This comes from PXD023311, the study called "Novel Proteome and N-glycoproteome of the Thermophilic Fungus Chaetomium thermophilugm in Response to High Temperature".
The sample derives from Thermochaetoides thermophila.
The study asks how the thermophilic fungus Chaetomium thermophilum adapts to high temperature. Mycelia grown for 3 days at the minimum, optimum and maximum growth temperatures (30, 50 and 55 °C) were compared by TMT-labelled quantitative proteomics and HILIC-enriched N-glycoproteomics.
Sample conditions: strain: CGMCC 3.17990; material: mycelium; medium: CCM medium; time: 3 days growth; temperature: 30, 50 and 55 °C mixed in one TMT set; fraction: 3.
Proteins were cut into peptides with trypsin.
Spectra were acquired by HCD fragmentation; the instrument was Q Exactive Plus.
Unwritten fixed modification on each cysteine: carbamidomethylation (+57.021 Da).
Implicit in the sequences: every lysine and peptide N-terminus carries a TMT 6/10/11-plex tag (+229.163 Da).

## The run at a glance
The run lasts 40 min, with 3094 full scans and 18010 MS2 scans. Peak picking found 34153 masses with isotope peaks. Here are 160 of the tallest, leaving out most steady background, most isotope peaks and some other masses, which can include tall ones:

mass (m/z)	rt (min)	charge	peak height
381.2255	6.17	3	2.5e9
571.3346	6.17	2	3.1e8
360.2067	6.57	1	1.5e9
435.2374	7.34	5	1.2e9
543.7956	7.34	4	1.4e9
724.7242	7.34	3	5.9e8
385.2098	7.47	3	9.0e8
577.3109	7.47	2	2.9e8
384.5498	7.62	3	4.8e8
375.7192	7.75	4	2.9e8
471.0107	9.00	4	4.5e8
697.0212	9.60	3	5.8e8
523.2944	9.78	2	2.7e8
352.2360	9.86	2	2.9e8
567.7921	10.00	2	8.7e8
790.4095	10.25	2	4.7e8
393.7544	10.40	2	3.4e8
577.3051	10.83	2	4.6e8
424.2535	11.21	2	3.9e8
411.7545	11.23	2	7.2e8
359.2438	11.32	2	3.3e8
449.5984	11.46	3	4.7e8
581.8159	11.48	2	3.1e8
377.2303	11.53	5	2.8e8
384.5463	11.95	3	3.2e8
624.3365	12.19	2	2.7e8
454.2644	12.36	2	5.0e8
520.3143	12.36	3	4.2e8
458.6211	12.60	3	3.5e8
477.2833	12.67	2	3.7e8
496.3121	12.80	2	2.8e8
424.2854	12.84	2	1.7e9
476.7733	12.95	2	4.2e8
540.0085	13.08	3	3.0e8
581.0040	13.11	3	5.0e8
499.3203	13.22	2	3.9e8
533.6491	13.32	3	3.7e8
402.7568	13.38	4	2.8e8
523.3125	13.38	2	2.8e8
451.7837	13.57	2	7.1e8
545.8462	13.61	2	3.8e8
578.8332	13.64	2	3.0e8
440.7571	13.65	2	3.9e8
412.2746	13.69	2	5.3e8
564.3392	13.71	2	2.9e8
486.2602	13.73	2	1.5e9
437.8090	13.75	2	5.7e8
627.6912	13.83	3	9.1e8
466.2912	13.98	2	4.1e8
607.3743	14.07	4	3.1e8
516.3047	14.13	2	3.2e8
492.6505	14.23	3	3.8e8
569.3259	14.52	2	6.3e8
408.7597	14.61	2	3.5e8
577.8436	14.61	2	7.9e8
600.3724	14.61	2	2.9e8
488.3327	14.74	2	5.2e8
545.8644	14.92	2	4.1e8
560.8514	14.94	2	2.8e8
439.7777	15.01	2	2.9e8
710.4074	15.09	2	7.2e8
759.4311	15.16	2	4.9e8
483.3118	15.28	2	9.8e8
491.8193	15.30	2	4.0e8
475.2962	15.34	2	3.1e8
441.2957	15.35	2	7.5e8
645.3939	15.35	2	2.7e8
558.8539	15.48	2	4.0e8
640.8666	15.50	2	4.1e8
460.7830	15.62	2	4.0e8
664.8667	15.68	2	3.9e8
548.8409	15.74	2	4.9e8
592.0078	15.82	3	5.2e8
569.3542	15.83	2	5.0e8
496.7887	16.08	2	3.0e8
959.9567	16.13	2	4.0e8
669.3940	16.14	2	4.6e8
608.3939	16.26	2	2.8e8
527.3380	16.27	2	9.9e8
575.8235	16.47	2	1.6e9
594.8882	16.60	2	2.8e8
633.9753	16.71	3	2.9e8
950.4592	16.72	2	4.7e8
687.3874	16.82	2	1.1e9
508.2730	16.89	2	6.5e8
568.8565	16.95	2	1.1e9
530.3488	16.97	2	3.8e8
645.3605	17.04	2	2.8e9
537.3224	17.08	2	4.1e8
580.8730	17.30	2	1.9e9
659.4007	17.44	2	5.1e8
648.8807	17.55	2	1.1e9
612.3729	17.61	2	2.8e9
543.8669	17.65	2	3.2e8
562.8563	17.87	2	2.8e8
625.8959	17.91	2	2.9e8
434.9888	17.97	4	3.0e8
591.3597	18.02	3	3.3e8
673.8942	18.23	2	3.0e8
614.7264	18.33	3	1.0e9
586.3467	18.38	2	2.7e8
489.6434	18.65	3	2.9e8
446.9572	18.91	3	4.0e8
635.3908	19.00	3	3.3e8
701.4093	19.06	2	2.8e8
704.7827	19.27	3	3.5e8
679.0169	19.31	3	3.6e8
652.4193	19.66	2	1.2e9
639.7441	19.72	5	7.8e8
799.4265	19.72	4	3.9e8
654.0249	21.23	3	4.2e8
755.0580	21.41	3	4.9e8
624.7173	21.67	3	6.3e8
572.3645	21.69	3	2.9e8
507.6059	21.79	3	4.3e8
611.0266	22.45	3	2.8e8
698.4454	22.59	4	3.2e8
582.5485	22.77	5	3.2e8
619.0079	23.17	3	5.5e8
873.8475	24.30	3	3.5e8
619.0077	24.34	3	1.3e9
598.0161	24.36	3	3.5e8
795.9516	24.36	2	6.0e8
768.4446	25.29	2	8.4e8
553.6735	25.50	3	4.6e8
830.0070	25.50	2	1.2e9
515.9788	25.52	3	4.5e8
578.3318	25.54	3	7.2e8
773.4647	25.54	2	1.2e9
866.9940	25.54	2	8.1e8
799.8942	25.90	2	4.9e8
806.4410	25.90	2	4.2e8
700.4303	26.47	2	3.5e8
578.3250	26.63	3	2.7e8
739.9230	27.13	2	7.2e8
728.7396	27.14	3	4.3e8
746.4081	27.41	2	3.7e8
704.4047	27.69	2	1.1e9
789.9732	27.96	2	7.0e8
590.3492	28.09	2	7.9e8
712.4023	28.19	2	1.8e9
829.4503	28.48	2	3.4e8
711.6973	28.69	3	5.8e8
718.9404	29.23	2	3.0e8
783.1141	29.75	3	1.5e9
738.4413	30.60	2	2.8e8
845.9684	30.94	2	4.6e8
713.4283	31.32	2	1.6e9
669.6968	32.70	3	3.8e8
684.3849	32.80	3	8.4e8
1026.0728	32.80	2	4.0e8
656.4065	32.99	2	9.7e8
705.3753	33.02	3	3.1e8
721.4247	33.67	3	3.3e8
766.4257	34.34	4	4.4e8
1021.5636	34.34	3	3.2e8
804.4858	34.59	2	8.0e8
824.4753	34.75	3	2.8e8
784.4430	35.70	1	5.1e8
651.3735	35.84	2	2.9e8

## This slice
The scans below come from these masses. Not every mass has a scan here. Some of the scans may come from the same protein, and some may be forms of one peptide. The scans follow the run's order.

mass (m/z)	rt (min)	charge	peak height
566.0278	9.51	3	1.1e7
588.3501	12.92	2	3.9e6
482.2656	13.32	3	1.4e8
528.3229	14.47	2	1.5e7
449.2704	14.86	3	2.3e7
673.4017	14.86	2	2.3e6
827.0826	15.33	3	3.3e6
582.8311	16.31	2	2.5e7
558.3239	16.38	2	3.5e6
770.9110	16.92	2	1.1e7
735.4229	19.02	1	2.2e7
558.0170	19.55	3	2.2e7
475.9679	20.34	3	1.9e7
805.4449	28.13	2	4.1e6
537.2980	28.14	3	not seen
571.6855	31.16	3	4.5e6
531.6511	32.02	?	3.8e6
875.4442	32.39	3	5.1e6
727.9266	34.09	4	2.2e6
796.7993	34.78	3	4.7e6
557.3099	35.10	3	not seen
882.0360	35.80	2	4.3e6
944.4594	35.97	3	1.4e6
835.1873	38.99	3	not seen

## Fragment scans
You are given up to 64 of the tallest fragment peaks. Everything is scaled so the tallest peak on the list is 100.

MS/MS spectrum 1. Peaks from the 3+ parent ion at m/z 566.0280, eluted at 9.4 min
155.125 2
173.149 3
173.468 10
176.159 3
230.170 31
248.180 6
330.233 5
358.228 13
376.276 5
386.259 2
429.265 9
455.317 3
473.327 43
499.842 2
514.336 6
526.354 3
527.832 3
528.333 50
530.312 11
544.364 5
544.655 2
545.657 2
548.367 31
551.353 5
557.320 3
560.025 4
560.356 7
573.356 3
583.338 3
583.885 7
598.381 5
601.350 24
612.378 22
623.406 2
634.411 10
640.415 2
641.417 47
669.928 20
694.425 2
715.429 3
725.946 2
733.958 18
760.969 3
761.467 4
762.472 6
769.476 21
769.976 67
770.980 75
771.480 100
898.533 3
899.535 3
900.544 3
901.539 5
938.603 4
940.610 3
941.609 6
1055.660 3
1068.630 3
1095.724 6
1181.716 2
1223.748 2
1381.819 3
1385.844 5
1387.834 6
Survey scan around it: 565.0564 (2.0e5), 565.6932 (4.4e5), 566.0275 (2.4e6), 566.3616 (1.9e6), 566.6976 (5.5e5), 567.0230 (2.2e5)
Candidates, best first: unidentified

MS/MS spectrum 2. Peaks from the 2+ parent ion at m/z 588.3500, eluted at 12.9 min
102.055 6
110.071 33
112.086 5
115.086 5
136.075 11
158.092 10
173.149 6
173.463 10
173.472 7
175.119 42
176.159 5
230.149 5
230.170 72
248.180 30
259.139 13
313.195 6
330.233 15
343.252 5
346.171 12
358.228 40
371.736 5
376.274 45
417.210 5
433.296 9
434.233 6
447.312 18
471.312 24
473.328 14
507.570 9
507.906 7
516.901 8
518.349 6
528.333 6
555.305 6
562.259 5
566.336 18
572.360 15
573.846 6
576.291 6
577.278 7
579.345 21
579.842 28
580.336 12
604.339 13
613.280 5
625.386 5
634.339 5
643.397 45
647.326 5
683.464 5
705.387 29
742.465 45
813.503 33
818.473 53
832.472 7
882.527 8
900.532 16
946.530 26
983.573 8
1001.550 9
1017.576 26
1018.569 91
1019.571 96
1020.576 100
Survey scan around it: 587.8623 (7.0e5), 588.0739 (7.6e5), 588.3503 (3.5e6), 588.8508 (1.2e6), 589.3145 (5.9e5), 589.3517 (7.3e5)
Candidates, best first:
#1 QLTAVASTR, 99%
From: DUF155 domain-containing protein (CTHT_0016290, G0S280, Chaetomium thermophilum)
Peak identities: 112.086 = imm R-NH3, 158.092 = y1-NH3, 175.119 = y1, 230.170 = cleaved tag, 259.139 = y2-NH3, 330.233 = a1, 346.171 = y3-NH3, 358.228 = b1, 417.210 = y4-NH3, 434.233 = y4, 471.312 = b2, 572.360 = b3, 579.345 = precursor-H2O++, 579.842 = precursor-NH3++, 604.339 = y6, 625.386 = b4-H2O, 643.397 = b4, 705.387 = y7, 742.465 = b5, 813.503 = b6, 818.473 = y8, 882.527 = b7-H2O, 900.532 = b7, 983.573 = b8-H2O

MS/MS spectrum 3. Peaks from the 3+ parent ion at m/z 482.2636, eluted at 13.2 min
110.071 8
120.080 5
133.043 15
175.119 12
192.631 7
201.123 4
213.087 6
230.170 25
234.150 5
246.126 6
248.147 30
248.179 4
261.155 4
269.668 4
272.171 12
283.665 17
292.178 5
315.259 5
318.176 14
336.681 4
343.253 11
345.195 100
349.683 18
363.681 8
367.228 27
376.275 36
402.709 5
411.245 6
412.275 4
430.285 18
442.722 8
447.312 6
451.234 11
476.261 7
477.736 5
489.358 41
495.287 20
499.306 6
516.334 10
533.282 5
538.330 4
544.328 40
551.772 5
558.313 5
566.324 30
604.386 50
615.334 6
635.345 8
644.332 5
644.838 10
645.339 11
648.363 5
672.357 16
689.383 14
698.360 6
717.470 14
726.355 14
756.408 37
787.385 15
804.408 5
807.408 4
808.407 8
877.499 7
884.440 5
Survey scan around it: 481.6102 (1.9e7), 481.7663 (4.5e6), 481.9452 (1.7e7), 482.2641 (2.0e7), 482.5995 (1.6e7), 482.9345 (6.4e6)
Candidates, best first: no reliable match

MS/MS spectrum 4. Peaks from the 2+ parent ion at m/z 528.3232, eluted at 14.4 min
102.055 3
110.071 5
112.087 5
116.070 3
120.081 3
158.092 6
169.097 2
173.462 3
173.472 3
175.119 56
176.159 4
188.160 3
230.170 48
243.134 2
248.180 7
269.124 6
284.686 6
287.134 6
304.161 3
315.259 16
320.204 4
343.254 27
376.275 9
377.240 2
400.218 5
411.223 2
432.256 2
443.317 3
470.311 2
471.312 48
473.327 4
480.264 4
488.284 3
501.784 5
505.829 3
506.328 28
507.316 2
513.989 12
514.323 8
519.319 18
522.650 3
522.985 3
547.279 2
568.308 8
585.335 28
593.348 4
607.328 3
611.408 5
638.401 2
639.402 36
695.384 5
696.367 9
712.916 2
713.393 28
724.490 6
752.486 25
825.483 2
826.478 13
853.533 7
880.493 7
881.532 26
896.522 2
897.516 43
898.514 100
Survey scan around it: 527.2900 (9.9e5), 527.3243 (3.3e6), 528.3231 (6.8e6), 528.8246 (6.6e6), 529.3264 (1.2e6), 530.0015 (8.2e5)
Candidates, best first:
#1 IQPALER, 99%
From: Serine-threonine rich protein (CTHT_0037230, G0S7W5, Chaetomium thermophilum)
Peak identities: 102.055 = imm E, 112.087 = imm R-NH3, 158.092 = y1-NH3, 169.097 = int(PA), 175.119 = y1, 230.170 = cleaved tag, 243.134 = int(LE), 287.134 = y2-NH3, 304.161 = y2, 315.259 = a1, 343.254 = b1, 400.218 = y3-NH3, 411.223 = int(PALE), 443.317 = a2, 471.312 = b2, 488.284 = y4, 519.319 = precursor-H2O++, 568.308 = y5-NH3, 585.335 = y5, 611.408 = a4, 639.402 = b4, 695.384 = y6-H2O, 696.367 = y6-NH3, 713.393 = y6, 724.490 = a5, 752.486 = b5, 853.533 = a6, 881.532 = b6

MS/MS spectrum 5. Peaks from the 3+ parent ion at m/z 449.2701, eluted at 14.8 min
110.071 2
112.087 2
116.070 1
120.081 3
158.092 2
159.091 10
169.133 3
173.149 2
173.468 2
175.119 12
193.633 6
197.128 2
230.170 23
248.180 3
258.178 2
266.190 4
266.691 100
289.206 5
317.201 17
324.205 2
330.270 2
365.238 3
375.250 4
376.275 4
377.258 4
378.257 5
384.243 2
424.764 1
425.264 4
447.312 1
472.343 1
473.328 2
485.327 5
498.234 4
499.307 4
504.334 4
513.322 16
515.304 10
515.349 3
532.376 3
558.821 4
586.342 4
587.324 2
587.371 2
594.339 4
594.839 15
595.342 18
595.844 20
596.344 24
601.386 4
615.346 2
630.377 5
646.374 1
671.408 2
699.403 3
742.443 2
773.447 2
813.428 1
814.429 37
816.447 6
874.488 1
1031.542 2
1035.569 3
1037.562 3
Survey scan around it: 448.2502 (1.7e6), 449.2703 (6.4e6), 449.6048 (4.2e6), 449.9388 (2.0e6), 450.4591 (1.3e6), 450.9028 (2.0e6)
Candidates, best first:
#1 SPVWDKR, 98%
From: Small ribosomal subunit protein uS7m (CTHT_0042390, G0SAI3, Chaetomium thermophilum)
Peak identities: 112.087 = imm R-NH3, 158.092 = y1-NH3, 159.091 = imm W, 169.133 = int(PV-CO), 175.119 = y1, 197.128 = int(PV), 230.170 = cleaved tag, 258.178 = y2-NH3++, 266.691 = y2++, 289.206 = a1, 317.201 = b1, 324.205 = y3++, 485.327 = a3, 498.234 = int(PVWD), 513.322 = b3, 515.304 = y6++, 515.349 = y2-NH3, 532.376 = y2, 586.342 = b6++, 630.377 = y3-NH3, 671.408 = a4, 699.403 = b4, 814.429 = b5, 816.447 = y4-NH3

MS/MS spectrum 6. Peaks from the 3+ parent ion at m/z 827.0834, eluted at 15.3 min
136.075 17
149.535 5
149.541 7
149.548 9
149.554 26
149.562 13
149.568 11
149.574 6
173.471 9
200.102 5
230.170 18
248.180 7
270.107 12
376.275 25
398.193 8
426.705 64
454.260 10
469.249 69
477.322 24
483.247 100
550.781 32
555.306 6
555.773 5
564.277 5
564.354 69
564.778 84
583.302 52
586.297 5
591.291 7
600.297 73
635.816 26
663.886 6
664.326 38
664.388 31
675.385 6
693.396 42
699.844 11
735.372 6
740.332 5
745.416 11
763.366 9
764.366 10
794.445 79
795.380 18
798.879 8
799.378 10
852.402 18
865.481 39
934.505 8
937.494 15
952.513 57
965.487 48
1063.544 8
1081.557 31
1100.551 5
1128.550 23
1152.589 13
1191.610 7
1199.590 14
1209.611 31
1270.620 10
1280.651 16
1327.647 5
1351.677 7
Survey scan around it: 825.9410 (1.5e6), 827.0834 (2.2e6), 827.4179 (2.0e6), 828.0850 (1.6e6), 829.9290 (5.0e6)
Candidates, best first:
#1 SHEPDGLYAAGAESATESTK, 99%
From: Serine-threonine rich protein (CTHT_0037230, G0S7W5, Chaetomium thermophilum)
Peak identities: 136.075 = imm Y, 200.102 = int(AAG), 230.170 = cleaved tag, 270.107 = int(PDG), 376.275 = y1, 398.193 = b5++, 426.705 = b6++, 454.260 = b2, 477.322 = y2, 483.247 = b7++, 555.306 = a3, 555.773 = b8-H2O++, 564.354 = y3, 564.778 = b8++, 583.302 = b3, 591.291 = b9-H2O++, 600.297 = b9++, 635.816 = b10++, 664.326 = b11++, 675.385 = y4-H2O, 693.396 = y4, 699.844 = b12++, 764.366 = b13++, 794.445 = y5, 795.380 = b5, 798.879 = b14-H2O++, 799.378 = b14-H2O++ isotope, 852.402 = b6, 865.481 = y6, 934.505 = y7-H2O, 937.494 = a7, 952.513 = y7, 965.487 = b7, 1063.544 = y8-H2O, 1081.557 = y8, 1100.551 = a8, 1128.550 = b8, 1152.589 = y9, 1191.610 = y10-H2O, 1199.590 = b9, 1209.611 = y10, 1270.620 = b10, 1280.651 = y11, 1327.647 = b11, 1351.677 = y12

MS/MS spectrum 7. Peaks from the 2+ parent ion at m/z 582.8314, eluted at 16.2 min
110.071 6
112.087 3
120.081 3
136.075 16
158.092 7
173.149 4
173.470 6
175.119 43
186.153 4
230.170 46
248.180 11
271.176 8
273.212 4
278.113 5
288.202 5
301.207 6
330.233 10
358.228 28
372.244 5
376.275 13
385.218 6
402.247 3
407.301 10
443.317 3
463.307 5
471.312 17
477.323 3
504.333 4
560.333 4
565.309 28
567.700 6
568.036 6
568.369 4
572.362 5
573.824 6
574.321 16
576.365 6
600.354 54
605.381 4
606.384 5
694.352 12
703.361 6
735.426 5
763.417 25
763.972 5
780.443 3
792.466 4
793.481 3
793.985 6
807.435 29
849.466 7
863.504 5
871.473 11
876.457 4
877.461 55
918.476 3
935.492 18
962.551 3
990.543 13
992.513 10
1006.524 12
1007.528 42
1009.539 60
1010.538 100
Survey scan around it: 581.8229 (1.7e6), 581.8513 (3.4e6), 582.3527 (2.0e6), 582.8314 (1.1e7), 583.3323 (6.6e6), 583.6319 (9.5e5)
Candidates, best first:
#1 QIEYNIR, 99%
From: Protein-lysine N-methyltransferase EFM4 (EFM4, G0S6J0, Chaetomium thermophilum)
Peak identities: 112.087 = imm R-NH3, 136.075 = imm Y, 158.092 = y1-NH3, 175.119 = y1, 230.170 = cleaved tag, 271.176 = y2-NH3, 278.113 = int(YN), 288.202 = y2, 330.233 = a1, 358.228 = b1, 385.218 = y3-NH3, 402.247 = y3, 443.317 = a2, 471.312 = b2, 565.309 = y4, 572.362 = a3, 573.824 = precursor-H2O++, 574.321 = precursor-NH3++, 600.354 = b3, 694.352 = y5, 735.426 = a4, 763.417 = b4, 807.435 = y6, 849.466 = a5, 877.461 = b5, 962.551 = a6, 990.543 = b6

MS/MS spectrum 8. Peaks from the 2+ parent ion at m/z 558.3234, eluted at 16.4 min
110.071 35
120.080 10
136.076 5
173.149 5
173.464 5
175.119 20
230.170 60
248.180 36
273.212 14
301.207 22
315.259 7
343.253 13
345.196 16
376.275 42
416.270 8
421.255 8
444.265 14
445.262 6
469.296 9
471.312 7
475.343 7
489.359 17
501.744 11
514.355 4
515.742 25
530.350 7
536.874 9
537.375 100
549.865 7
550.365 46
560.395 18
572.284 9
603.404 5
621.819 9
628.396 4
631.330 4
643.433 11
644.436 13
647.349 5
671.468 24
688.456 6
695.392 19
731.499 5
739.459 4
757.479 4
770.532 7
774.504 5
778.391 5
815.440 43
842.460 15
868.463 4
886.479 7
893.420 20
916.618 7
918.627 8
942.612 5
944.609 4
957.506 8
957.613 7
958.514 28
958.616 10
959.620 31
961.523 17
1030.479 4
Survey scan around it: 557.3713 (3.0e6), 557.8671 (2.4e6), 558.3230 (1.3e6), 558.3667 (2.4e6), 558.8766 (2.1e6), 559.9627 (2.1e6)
Candidates, best first:
#1 APAPEFVR, 98%
From: Putative acetoacetyl-CoA protein (CTHT_0029310, G0S843, Chaetomium thermophilum)
Peak identities: 120.080 = imm F, 175.119 = y1, 230.170 = cleaved tag, 273.212 = a1, 301.207 = b1, 421.255 = y3, 469.296 = b3, 647.349 = y5, 695.392 = b5, 815.440 = y7, 842.460 = b6

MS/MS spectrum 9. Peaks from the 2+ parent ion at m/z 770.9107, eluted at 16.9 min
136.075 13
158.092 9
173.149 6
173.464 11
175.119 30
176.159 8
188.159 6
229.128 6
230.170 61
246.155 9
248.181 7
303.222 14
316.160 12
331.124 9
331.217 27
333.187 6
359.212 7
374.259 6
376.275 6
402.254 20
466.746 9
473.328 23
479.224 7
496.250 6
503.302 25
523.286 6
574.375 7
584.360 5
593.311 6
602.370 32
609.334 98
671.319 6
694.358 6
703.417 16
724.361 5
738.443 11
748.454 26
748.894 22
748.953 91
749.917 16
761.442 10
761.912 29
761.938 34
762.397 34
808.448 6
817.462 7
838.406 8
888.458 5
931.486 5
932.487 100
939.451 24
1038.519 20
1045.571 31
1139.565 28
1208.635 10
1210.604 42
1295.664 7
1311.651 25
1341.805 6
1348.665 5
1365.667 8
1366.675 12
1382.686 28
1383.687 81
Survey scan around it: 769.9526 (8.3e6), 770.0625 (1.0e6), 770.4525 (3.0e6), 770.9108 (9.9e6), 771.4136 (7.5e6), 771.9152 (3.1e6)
Candidates, best first:
#1 TATVTNDLYSAR, 99%
From: Hydrolase-like protein (CTHT_0005610, G0RY67, Chaetomium thermophilum)
Peak identities: 136.075 = imm Y, 158.092 = y1-NH3, 175.119 = y1, 229.128 = y2-NH3, 230.170 = cleaved tag, 246.155 = y2, 303.222 = a1, 316.160 = y3-NH3, 331.124 = int(TND), 331.217 = b1, 333.187 = y3, 374.259 = a2, 402.254 = b2, 479.224 = y4-NH3, 496.250 = y4, 503.302 = b3, 574.375 = a4, 584.360 = b4-H2O, 602.370 = b4, 609.334 = y5, 703.417 = b5, 724.361 = y6, 761.912 = precursor-H2O++, 762.397 = precursor-NH3++, 817.462 = b6, 838.406 = y7, 932.487 = b7, 939.451 = y8, 1038.519 = y9, 1045.571 = b8, 1139.565 = y10, 1208.635 = b9, 1210.604 = y11, 1295.664 = b10

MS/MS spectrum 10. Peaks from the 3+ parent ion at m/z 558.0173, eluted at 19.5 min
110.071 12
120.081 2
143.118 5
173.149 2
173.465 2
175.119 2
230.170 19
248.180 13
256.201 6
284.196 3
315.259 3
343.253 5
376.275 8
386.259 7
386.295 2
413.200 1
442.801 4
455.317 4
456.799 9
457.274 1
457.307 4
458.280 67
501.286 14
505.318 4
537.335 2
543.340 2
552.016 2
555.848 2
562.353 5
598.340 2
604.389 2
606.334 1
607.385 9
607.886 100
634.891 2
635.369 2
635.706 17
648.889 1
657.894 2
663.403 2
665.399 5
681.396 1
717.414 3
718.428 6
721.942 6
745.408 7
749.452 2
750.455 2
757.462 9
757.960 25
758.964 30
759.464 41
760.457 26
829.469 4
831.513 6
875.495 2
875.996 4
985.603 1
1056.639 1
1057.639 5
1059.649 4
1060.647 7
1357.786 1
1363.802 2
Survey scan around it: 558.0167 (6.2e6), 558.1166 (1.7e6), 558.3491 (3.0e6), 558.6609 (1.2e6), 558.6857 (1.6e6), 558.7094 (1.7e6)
Candidates, best first:
#1 LDPKPTWK, 99%
From: Uncharacterized protein (CTHT_0032500, G0S574, Chaetomium thermophilum)
Peak identities: 230.170 = cleaved tag, 315.259 = a1, 343.253 = b1, 376.275 = y1, 455.317 = int(PK), 456.799 = b4++, 458.280 = b2, 552.016 = precursor-H2O+++, 555.848 = b6++, 562.353 = y2, 607.886 = y6++, 648.889 = b7++, 663.403 = y3, 665.399 = y7++, 760.457 = y4

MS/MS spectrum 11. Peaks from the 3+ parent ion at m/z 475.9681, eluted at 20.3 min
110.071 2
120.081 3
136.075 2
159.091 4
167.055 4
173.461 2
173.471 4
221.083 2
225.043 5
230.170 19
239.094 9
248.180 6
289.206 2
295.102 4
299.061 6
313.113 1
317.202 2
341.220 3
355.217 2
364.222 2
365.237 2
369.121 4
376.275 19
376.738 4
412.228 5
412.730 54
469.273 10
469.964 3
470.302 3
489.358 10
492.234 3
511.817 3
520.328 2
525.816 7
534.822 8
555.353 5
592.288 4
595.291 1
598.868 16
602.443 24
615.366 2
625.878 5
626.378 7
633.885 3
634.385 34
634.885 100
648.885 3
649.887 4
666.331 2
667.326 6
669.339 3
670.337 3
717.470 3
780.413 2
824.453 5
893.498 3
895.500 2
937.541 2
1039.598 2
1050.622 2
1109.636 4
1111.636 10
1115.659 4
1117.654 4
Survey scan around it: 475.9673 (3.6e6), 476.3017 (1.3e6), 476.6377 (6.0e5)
Candidates, best first: not identified

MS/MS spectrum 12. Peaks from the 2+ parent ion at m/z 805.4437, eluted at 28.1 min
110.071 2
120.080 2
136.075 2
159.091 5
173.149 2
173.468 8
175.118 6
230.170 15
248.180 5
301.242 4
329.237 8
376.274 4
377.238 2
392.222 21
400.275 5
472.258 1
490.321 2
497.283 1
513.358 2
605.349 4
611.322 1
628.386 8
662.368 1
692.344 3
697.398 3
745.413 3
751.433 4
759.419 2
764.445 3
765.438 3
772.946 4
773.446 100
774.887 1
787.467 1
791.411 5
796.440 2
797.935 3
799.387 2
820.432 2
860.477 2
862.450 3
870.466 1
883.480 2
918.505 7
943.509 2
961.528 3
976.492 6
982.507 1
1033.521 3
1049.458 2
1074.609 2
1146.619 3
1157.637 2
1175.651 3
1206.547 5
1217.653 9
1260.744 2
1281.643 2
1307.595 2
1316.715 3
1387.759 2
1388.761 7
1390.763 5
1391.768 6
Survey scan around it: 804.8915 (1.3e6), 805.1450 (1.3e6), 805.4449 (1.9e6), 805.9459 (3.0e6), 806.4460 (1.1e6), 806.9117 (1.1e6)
Candidates, best first:
#1 VALDMTTLTIM[+15.9949]R, 99%
From: 26S protease subunit RPT4 (26S protease subunit SUG2)-like protein (CTHT_0003750, G0RZQ0, Chaetomium thermophilum)
Peak identities: 175.118 = y1, 230.170 = cleaved tag, 301.242 = a1, 329.237 = b1, 400.275 = b2, 513.358 = b3, 628.386 = b4, 759.419 = b5, 773.446 = precursor-CH4SO++, 787.467 = y7-CH4SO, 796.440 = precursor-H2O++, 860.477 = b6, 918.505 = y8-CH4SO, 943.509 = b7-H2O, 961.528 = b7, 982.507 = y8, 1074.609 = b8, 1146.619 = y10-CH4SO, 1157.637 = b9-H2O, 1175.651 = b9, 1217.653 = y11-CH4SO, 1281.643 = y11

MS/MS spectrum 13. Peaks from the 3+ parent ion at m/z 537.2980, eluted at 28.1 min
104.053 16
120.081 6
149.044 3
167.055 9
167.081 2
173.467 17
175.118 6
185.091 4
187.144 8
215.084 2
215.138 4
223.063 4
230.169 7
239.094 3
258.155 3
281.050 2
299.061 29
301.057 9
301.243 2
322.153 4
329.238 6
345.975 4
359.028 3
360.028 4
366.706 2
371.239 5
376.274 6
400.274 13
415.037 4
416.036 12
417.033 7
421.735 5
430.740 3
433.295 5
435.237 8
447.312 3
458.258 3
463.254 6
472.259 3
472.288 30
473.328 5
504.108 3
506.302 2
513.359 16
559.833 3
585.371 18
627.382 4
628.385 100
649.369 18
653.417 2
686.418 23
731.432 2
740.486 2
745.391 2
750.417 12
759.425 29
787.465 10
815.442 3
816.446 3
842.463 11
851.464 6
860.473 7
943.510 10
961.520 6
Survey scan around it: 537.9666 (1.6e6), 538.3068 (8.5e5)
The same neutral mass as scan 12, in a different charge state and at about the same time. Shared peaks include that scan's b1, b2, b3, b4, b5, b6, b7 and y1.
Candidates, best first:
#1 VALDMTTLTIM[+15.9949]R, 99%
From: 26S protease subunit RPT4 (26S protease subunit SUG2)-like protein (CTHT_0003750, G0RZQ0, Chaetomium thermophilum)
Peak identities: 104.053 = imm M, 175.118 = y1, 187.144 = int(TL-CO), 215.138 = int(TL), 230.169 = cleaved tag, 258.155 = y2-CH4SO, 301.243 = a1, 322.153 = y2, 329.238 = b1, 366.706 = y6-H2O++, 371.239 = y3-CH4SO, 400.274 = b2, 435.237 = y3, 472.288 = y4-CH4SO, 513.359 = b3, 585.371 = y5-CH4SO, 628.385 = b4, 649.369 = y5, 686.418 = y6-CH4SO, 731.432 = a5, 750.417 = y6, 759.425 = b5, 787.465 = y7-CH4SO, 842.463 = b6-H2O, 851.464 = y7, 860.473 = b6, 943.510 = b7-H2O, 961.520 = b7

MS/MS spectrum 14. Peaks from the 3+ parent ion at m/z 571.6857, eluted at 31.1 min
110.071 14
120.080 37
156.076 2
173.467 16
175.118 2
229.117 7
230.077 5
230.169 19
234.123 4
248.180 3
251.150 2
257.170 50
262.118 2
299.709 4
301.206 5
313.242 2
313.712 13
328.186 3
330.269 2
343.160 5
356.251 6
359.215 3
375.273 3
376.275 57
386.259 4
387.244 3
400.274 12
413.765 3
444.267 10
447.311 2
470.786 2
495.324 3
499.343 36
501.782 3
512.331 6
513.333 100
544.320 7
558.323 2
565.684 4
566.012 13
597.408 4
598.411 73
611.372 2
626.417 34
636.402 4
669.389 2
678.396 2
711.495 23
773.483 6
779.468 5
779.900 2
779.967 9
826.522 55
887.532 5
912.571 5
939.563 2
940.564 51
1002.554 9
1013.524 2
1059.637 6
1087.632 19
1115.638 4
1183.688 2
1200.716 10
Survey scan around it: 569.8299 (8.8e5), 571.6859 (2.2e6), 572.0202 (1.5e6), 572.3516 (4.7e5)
Candidates, best first:
#1 AVVVIDNFLHK, 99%
From: Mitochondrial escape protein 2 (CTHT_0007450, G0RYP8, Chaetomium thermophilum)
Peak identities: 110.071 = imm H, 120.080 = imm F, 229.117 = int(ID), 230.077 = int(DN), 230.169 = cleaved tag, 234.123 = int(NF-CO), 251.150 = int(LH), 257.170 = y2++, 262.118 = int(NF), 301.206 = b1, 313.712 = y3++, 328.186 = int(VID), 343.160 = int(IDN), 376.275 = y1, 387.244 = y4++, 400.274 = b2, 444.267 = y5++, 495.324 = y2-H2O, 499.343 = b3, 501.782 = y6++, 513.333 = y2, 558.323 = y7++, 565.684 = precursor-H2O+++, 566.012 = precursor-NH3+++, 598.411 = b4, 626.417 = y3, 669.389 = b10++, 711.495 = b5, 773.483 = y4, 826.522 = b6, 887.532 = y5, 912.571 = a7, 940.564 = b7, 1002.554 = y6, 1059.637 = a8, 1087.632 = b8, 1115.638 = y7, 1183.688 = b9-NH3, 1200.716 = b9

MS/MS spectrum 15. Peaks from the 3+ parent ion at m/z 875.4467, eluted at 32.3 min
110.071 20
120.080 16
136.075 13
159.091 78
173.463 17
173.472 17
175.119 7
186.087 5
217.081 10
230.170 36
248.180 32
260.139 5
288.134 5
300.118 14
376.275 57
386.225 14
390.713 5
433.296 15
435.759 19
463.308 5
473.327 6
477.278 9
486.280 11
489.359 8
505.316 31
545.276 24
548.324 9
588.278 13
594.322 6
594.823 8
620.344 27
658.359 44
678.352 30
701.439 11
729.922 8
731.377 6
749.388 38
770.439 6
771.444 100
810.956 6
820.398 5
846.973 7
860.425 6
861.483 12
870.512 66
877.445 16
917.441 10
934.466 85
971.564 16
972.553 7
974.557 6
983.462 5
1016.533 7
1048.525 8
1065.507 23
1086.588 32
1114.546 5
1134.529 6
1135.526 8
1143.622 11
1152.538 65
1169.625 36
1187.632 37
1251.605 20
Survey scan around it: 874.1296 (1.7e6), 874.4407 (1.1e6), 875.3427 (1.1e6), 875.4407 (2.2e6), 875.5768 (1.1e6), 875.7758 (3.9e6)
Candidates, best first:
#1 EADIIVTDTWVSMGQEDEK, 90%
From: Ornithine carbamoyltransferase, mitochondrial (CTHT_0008700, G0S045, Chaetomium thermophilum)
Peak identities: 159.091 = imm W, 186.087 = int(GQ), 217.081 = int(TD), 230.170 = cleaved tag, 260.139 = int(TW-CO), 288.134 = int(TW), 376.275 = y1, 505.316 = y2, 545.276 = b3, 620.344 = y3, 658.359 = b4, 731.377 = y4-H2O, 749.388 = y4, 771.444 = b5, 860.425 = y5-NH3, 870.512 = b6, 877.445 = y5, 917.441 = y6-NH3, 934.466 = y6, 971.564 = b7, 1065.507 = y7, 1086.588 = b8, 1134.529 = y8-H2O, 1135.526 = y8-H2O isotope, 1152.538 = y8, 1169.625 = b9-H2O, 1187.632 = b9, 1251.605 = y9

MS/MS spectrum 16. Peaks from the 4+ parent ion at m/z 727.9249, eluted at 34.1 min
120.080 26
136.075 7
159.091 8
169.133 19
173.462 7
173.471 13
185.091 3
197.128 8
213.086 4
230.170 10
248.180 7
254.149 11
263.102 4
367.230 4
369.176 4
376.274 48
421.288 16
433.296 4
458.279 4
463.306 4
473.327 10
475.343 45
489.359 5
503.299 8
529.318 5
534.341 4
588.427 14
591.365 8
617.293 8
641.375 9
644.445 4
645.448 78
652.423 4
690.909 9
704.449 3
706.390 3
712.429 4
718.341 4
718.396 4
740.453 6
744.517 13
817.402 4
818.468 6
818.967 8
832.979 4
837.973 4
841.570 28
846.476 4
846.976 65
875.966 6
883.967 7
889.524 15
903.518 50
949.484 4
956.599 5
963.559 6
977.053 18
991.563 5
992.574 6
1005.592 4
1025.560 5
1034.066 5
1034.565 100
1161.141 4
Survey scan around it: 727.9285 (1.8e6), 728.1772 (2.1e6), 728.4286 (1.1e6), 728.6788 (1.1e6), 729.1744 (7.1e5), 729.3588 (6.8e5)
Candidates, best first:
#1 DLASLLGRPEVAPSGLFDPVGLVK, 99%
From: Mitochondrial escape protein 2 (CTHT_0007450, G0RYP8, Chaetomium thermophilum)
Peak identities: 120.080 = imm F, 169.133 = int(PV-CO), 185.091 = int(PS), 197.128 = int(PV), 213.086 = int(DP), 230.170 = cleaved tag, 254.149 = int(PVG), 263.102 = int(FD), 367.230 = int(PVGL), 369.176 = int(DPVG), 376.274 = y1, 421.288 = y6++, 458.279 = b2, 475.343 = y2, 529.318 = b3, 588.427 = y3, 617.293 = int(PSGLFD), 641.375 = b10++, 645.448 = y4, 690.909 = b11++, 744.517 = y5, 818.468 = b14++, 818.967 = b14++ isotope, 837.973 = b15-H2O++, 841.570 = y6, 846.976 = b15++, 903.518 = b16++, 956.599 = y7, 977.053 = b17++, 1025.560 = b18-H2O++, 1034.565 = b18++, 1161.141 = b21++

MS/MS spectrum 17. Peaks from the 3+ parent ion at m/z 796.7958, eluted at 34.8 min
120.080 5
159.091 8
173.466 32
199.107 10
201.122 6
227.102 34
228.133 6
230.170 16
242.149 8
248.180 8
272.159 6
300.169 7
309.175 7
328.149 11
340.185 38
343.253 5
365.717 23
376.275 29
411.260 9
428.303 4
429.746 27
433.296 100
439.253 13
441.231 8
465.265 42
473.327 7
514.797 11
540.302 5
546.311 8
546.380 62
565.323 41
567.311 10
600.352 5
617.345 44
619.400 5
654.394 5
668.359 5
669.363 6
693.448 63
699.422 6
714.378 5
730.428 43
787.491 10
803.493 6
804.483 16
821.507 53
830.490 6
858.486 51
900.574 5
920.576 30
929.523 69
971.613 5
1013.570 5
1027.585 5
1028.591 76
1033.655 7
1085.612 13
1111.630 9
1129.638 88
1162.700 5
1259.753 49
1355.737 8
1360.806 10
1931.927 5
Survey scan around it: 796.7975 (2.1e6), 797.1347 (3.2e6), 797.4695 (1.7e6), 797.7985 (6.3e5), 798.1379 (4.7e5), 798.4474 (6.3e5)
Candidates, best first:
#1 SQTALQAVTPELVQFLGK, 90%
From: Importin N-terminal domain-containing protein (CTHT_0058700, G0SCX4, Chaetomium thermophilum)
Peak identities: 120.080 = imm F, 199.107 = int(TP), 201.122 = int(VT), 227.102 = int(PE), 228.133 = int(VQ), 230.170 = cleaved tag, 242.149 = int(LQ), 272.159 = int(AVT), 328.149 = int(TPE), 340.185 = int(PEL), 376.275 = y1, 411.260 = y5++, 433.296 = y2, 439.253 = int(PELV), 441.231 = int(TPEL), 546.311 = b3, 546.380 = y3, 567.311 = int(PELVQ), 617.345 = b4, 693.448 = y4, 714.378 = int(PELVQF), 730.428 = b5, 804.483 = y5-NH3, 821.507 = y5, 830.490 = a6, 858.486 = b6, 920.576 = y6, 929.523 = b7, 1027.585 = y17-H2O++, 1028.591 = b8, 1033.655 = y7, 1111.630 = b9-H2O, 1129.638 = b9, 1162.700 = y8, 1259.753 = y9, 1355.737 = b11, 1360.806 = y10

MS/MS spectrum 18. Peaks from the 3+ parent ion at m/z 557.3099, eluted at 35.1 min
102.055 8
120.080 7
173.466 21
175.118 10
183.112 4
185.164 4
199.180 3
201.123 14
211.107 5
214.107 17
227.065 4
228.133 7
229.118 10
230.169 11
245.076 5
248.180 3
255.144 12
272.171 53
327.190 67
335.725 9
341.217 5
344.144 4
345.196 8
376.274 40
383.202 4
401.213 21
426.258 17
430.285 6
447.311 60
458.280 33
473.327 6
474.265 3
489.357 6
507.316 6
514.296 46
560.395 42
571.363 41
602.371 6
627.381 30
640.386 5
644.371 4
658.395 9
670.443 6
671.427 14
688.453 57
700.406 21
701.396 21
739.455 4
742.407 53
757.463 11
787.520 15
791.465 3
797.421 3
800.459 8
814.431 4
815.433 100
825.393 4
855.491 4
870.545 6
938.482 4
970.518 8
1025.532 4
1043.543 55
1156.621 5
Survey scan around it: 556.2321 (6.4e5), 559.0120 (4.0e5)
Candidates, best first:
#1 DILEDLDLLEPR, 99%
From: Pre-mRNA-splicing factor 38 (CTHT_0013190, G0S1D3, Chaetomium thermophilum)
Peak identities: 102.055 = imm E, 175.118 = y1, 201.123 = int(DL-CO), 227.065 = int(ED-H2O), 229.118 = int(DL), 230.169 = cleaved tag, 245.076 = int(ED), 255.144 = y2-NH3, 272.171 = y2, 344.144 = int(DLD), 345.196 = b1, 383.202 = y3-H2O, 401.213 = y3, 430.285 = a2, 458.280 = b2, 514.296 = y4, 571.363 = b3, 627.381 = y5, 700.406 = b4, 742.407 = y6, 797.421 = b5-H2O, 815.433 = b5, 855.491 = y7, 970.518 = y8, 1025.532 = b7-H2O, 1043.543 = b7, 1156.621 = b8

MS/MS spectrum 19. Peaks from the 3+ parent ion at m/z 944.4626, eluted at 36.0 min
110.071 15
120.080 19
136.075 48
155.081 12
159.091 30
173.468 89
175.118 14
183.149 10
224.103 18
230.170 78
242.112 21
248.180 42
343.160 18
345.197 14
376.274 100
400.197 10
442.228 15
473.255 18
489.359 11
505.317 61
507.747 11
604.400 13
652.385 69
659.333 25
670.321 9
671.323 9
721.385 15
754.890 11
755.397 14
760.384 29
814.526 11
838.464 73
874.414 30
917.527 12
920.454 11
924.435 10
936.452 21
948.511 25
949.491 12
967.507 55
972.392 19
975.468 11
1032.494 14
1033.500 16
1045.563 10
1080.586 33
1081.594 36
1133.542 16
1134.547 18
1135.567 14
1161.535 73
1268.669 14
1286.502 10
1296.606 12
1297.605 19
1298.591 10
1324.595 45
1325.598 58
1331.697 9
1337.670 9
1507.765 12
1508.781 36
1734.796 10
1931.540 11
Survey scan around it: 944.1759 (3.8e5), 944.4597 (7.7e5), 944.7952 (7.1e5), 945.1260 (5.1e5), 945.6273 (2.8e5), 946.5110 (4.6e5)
Candidates, best first:
#1 DAGWTNTGEYPGSWLEWFEK, 99%
From: Thiosulfate sulfurtransferase-like protein (CTHT_0029770, G0S8G2, Chaetomium thermophilum)
Peak identities: 120.080 = imm F, 136.075 = imm Y, 155.081 = int(PG), 159.091 = imm W, 224.103 = int(PGS-H2O), 230.170 = cleaved tag, 242.112 = int(PGS), 345.197 = b1, 376.274 = y1, 473.255 = b3, 505.317 = y2, 652.385 = y3, 659.333 = b4, 670.321 = int(PGSWLE), 760.384 = b5, 838.464 = y4, 874.414 = b6, 949.491 = y5-H2O, 967.507 = y5, 975.468 = b7, 1032.494 = b8, 1033.500 = b8 isotope, 1080.586 = y6, 1081.594 = y6 isotope, 1133.542 = a9, 1134.547 = a9 isotope, 1161.535 = b9, 1296.606 = a10, 1297.605 = a10 isotope, 1324.595 = b10, 1325.598 = b10 isotope, 1507.765 = y10

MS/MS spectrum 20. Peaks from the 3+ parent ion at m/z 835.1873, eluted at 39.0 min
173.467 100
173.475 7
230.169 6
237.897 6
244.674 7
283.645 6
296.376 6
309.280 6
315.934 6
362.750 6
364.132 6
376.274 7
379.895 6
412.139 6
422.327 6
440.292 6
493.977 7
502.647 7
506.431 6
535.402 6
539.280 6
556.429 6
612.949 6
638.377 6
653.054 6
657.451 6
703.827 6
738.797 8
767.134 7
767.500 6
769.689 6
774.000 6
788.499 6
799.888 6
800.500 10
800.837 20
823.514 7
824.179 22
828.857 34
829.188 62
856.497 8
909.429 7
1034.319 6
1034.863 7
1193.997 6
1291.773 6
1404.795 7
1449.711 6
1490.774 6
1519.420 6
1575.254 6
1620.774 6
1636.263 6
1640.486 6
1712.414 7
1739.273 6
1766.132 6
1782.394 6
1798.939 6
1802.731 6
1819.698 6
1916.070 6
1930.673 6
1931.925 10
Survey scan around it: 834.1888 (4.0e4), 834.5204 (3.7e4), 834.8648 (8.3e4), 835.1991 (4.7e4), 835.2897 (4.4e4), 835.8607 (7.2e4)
Candidates, best first: no peptide assigned

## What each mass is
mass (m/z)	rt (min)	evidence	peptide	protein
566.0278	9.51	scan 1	not assigned	-
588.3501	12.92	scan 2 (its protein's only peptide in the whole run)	QLTAVASTR	DUF155 domain-containing protein (G0S280) (rests on one peptide)
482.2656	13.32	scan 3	not assigned	-
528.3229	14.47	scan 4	IQPALER	Serine-threonine rich protein (G0S7W5)
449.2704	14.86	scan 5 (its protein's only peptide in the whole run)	SPVWDKR	Small ribosomal subunit protein uS7m (G0SAI3) (rests on one peptide)
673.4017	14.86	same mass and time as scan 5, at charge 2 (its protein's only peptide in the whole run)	SPVWDKR	Small ribosomal subunit protein uS7m (G0SAI3) (rests on one peptide)
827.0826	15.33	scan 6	SHEPDGLYAAGAESATESTK	Serine-threonine rich protein (G0S7W5)
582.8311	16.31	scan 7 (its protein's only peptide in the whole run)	QIEYNIR	EFM4 (rests on one peptide)
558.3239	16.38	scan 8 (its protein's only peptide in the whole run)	APAPEFVR	Putative acetoacetyl-CoA protein (G0S843) (rests on one peptide)
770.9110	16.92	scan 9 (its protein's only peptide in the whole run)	TATVTNDLYSAR	Hydrolase-like protein (G0RY67) (rests on one peptide)
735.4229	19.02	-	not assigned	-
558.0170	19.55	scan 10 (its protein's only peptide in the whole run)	LDPKPTWK	Uncharacterized protein (G0S574) (rests on one peptide)
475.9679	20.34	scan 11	not assigned	-
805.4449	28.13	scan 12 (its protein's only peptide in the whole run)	VALDMTTLTIM[+15.9949]R	26S protease subunit RPT4 (26S protease subunit SUG2)-like protein (G0RZQ0) (rests on one peptide)
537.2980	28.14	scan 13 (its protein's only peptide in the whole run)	VALDMTTLTIM[+15.9949]R	26S protease subunit RPT4 (26S protease subunit SUG2)-like protein (G0RZQ0) (rests on one peptide)
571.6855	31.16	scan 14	AVVVIDNFLHK	Mitochondrial escape protein 2 (G0RYP8)
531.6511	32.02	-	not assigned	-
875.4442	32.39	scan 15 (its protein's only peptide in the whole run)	EADIIVTDTWVSMGQEDEK	Ornithine carbamoyltransferase, mitochondrial (G0S045) (rests on one peptide)
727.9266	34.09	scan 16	DLASLLGRPEVAPSGLFDPVGLVK	Mitochondrial escape protein 2 (G0RYP8)
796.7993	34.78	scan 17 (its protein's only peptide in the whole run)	SQTALQAVTPELVQFLGK	Importin N-terminal domain-containing protein (G0SCX4) (rests on one peptide)
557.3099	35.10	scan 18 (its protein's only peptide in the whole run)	DILEDLDLLEPR	Pre-mRNA-splicing factor 38 (G0S1D3) (rests on one peptide)
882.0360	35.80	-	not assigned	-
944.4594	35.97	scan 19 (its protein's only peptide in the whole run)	DAGWTNTGEYPGSWLEWFEK	Thiosulfate sulfurtransferase-like protein (G0S8G2) (rests on one peptide)
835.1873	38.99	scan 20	not assigned	-

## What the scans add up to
- Scans 4 and 6: 2 peptides of Serine-threonine rich protein (CTHT_0037230, G0S7W5, Chaetomium thermophilum). These scans cover residues 291-310 and 509-515 of its 735 residues.
- Scans 14 and 16: 2 peptides of Mitochondrial escape protein 2 (CTHT_0007450, G0RYP8, Chaetomium thermophilum). These scans cover residues 24-47 and 454-464 of its 792 residues.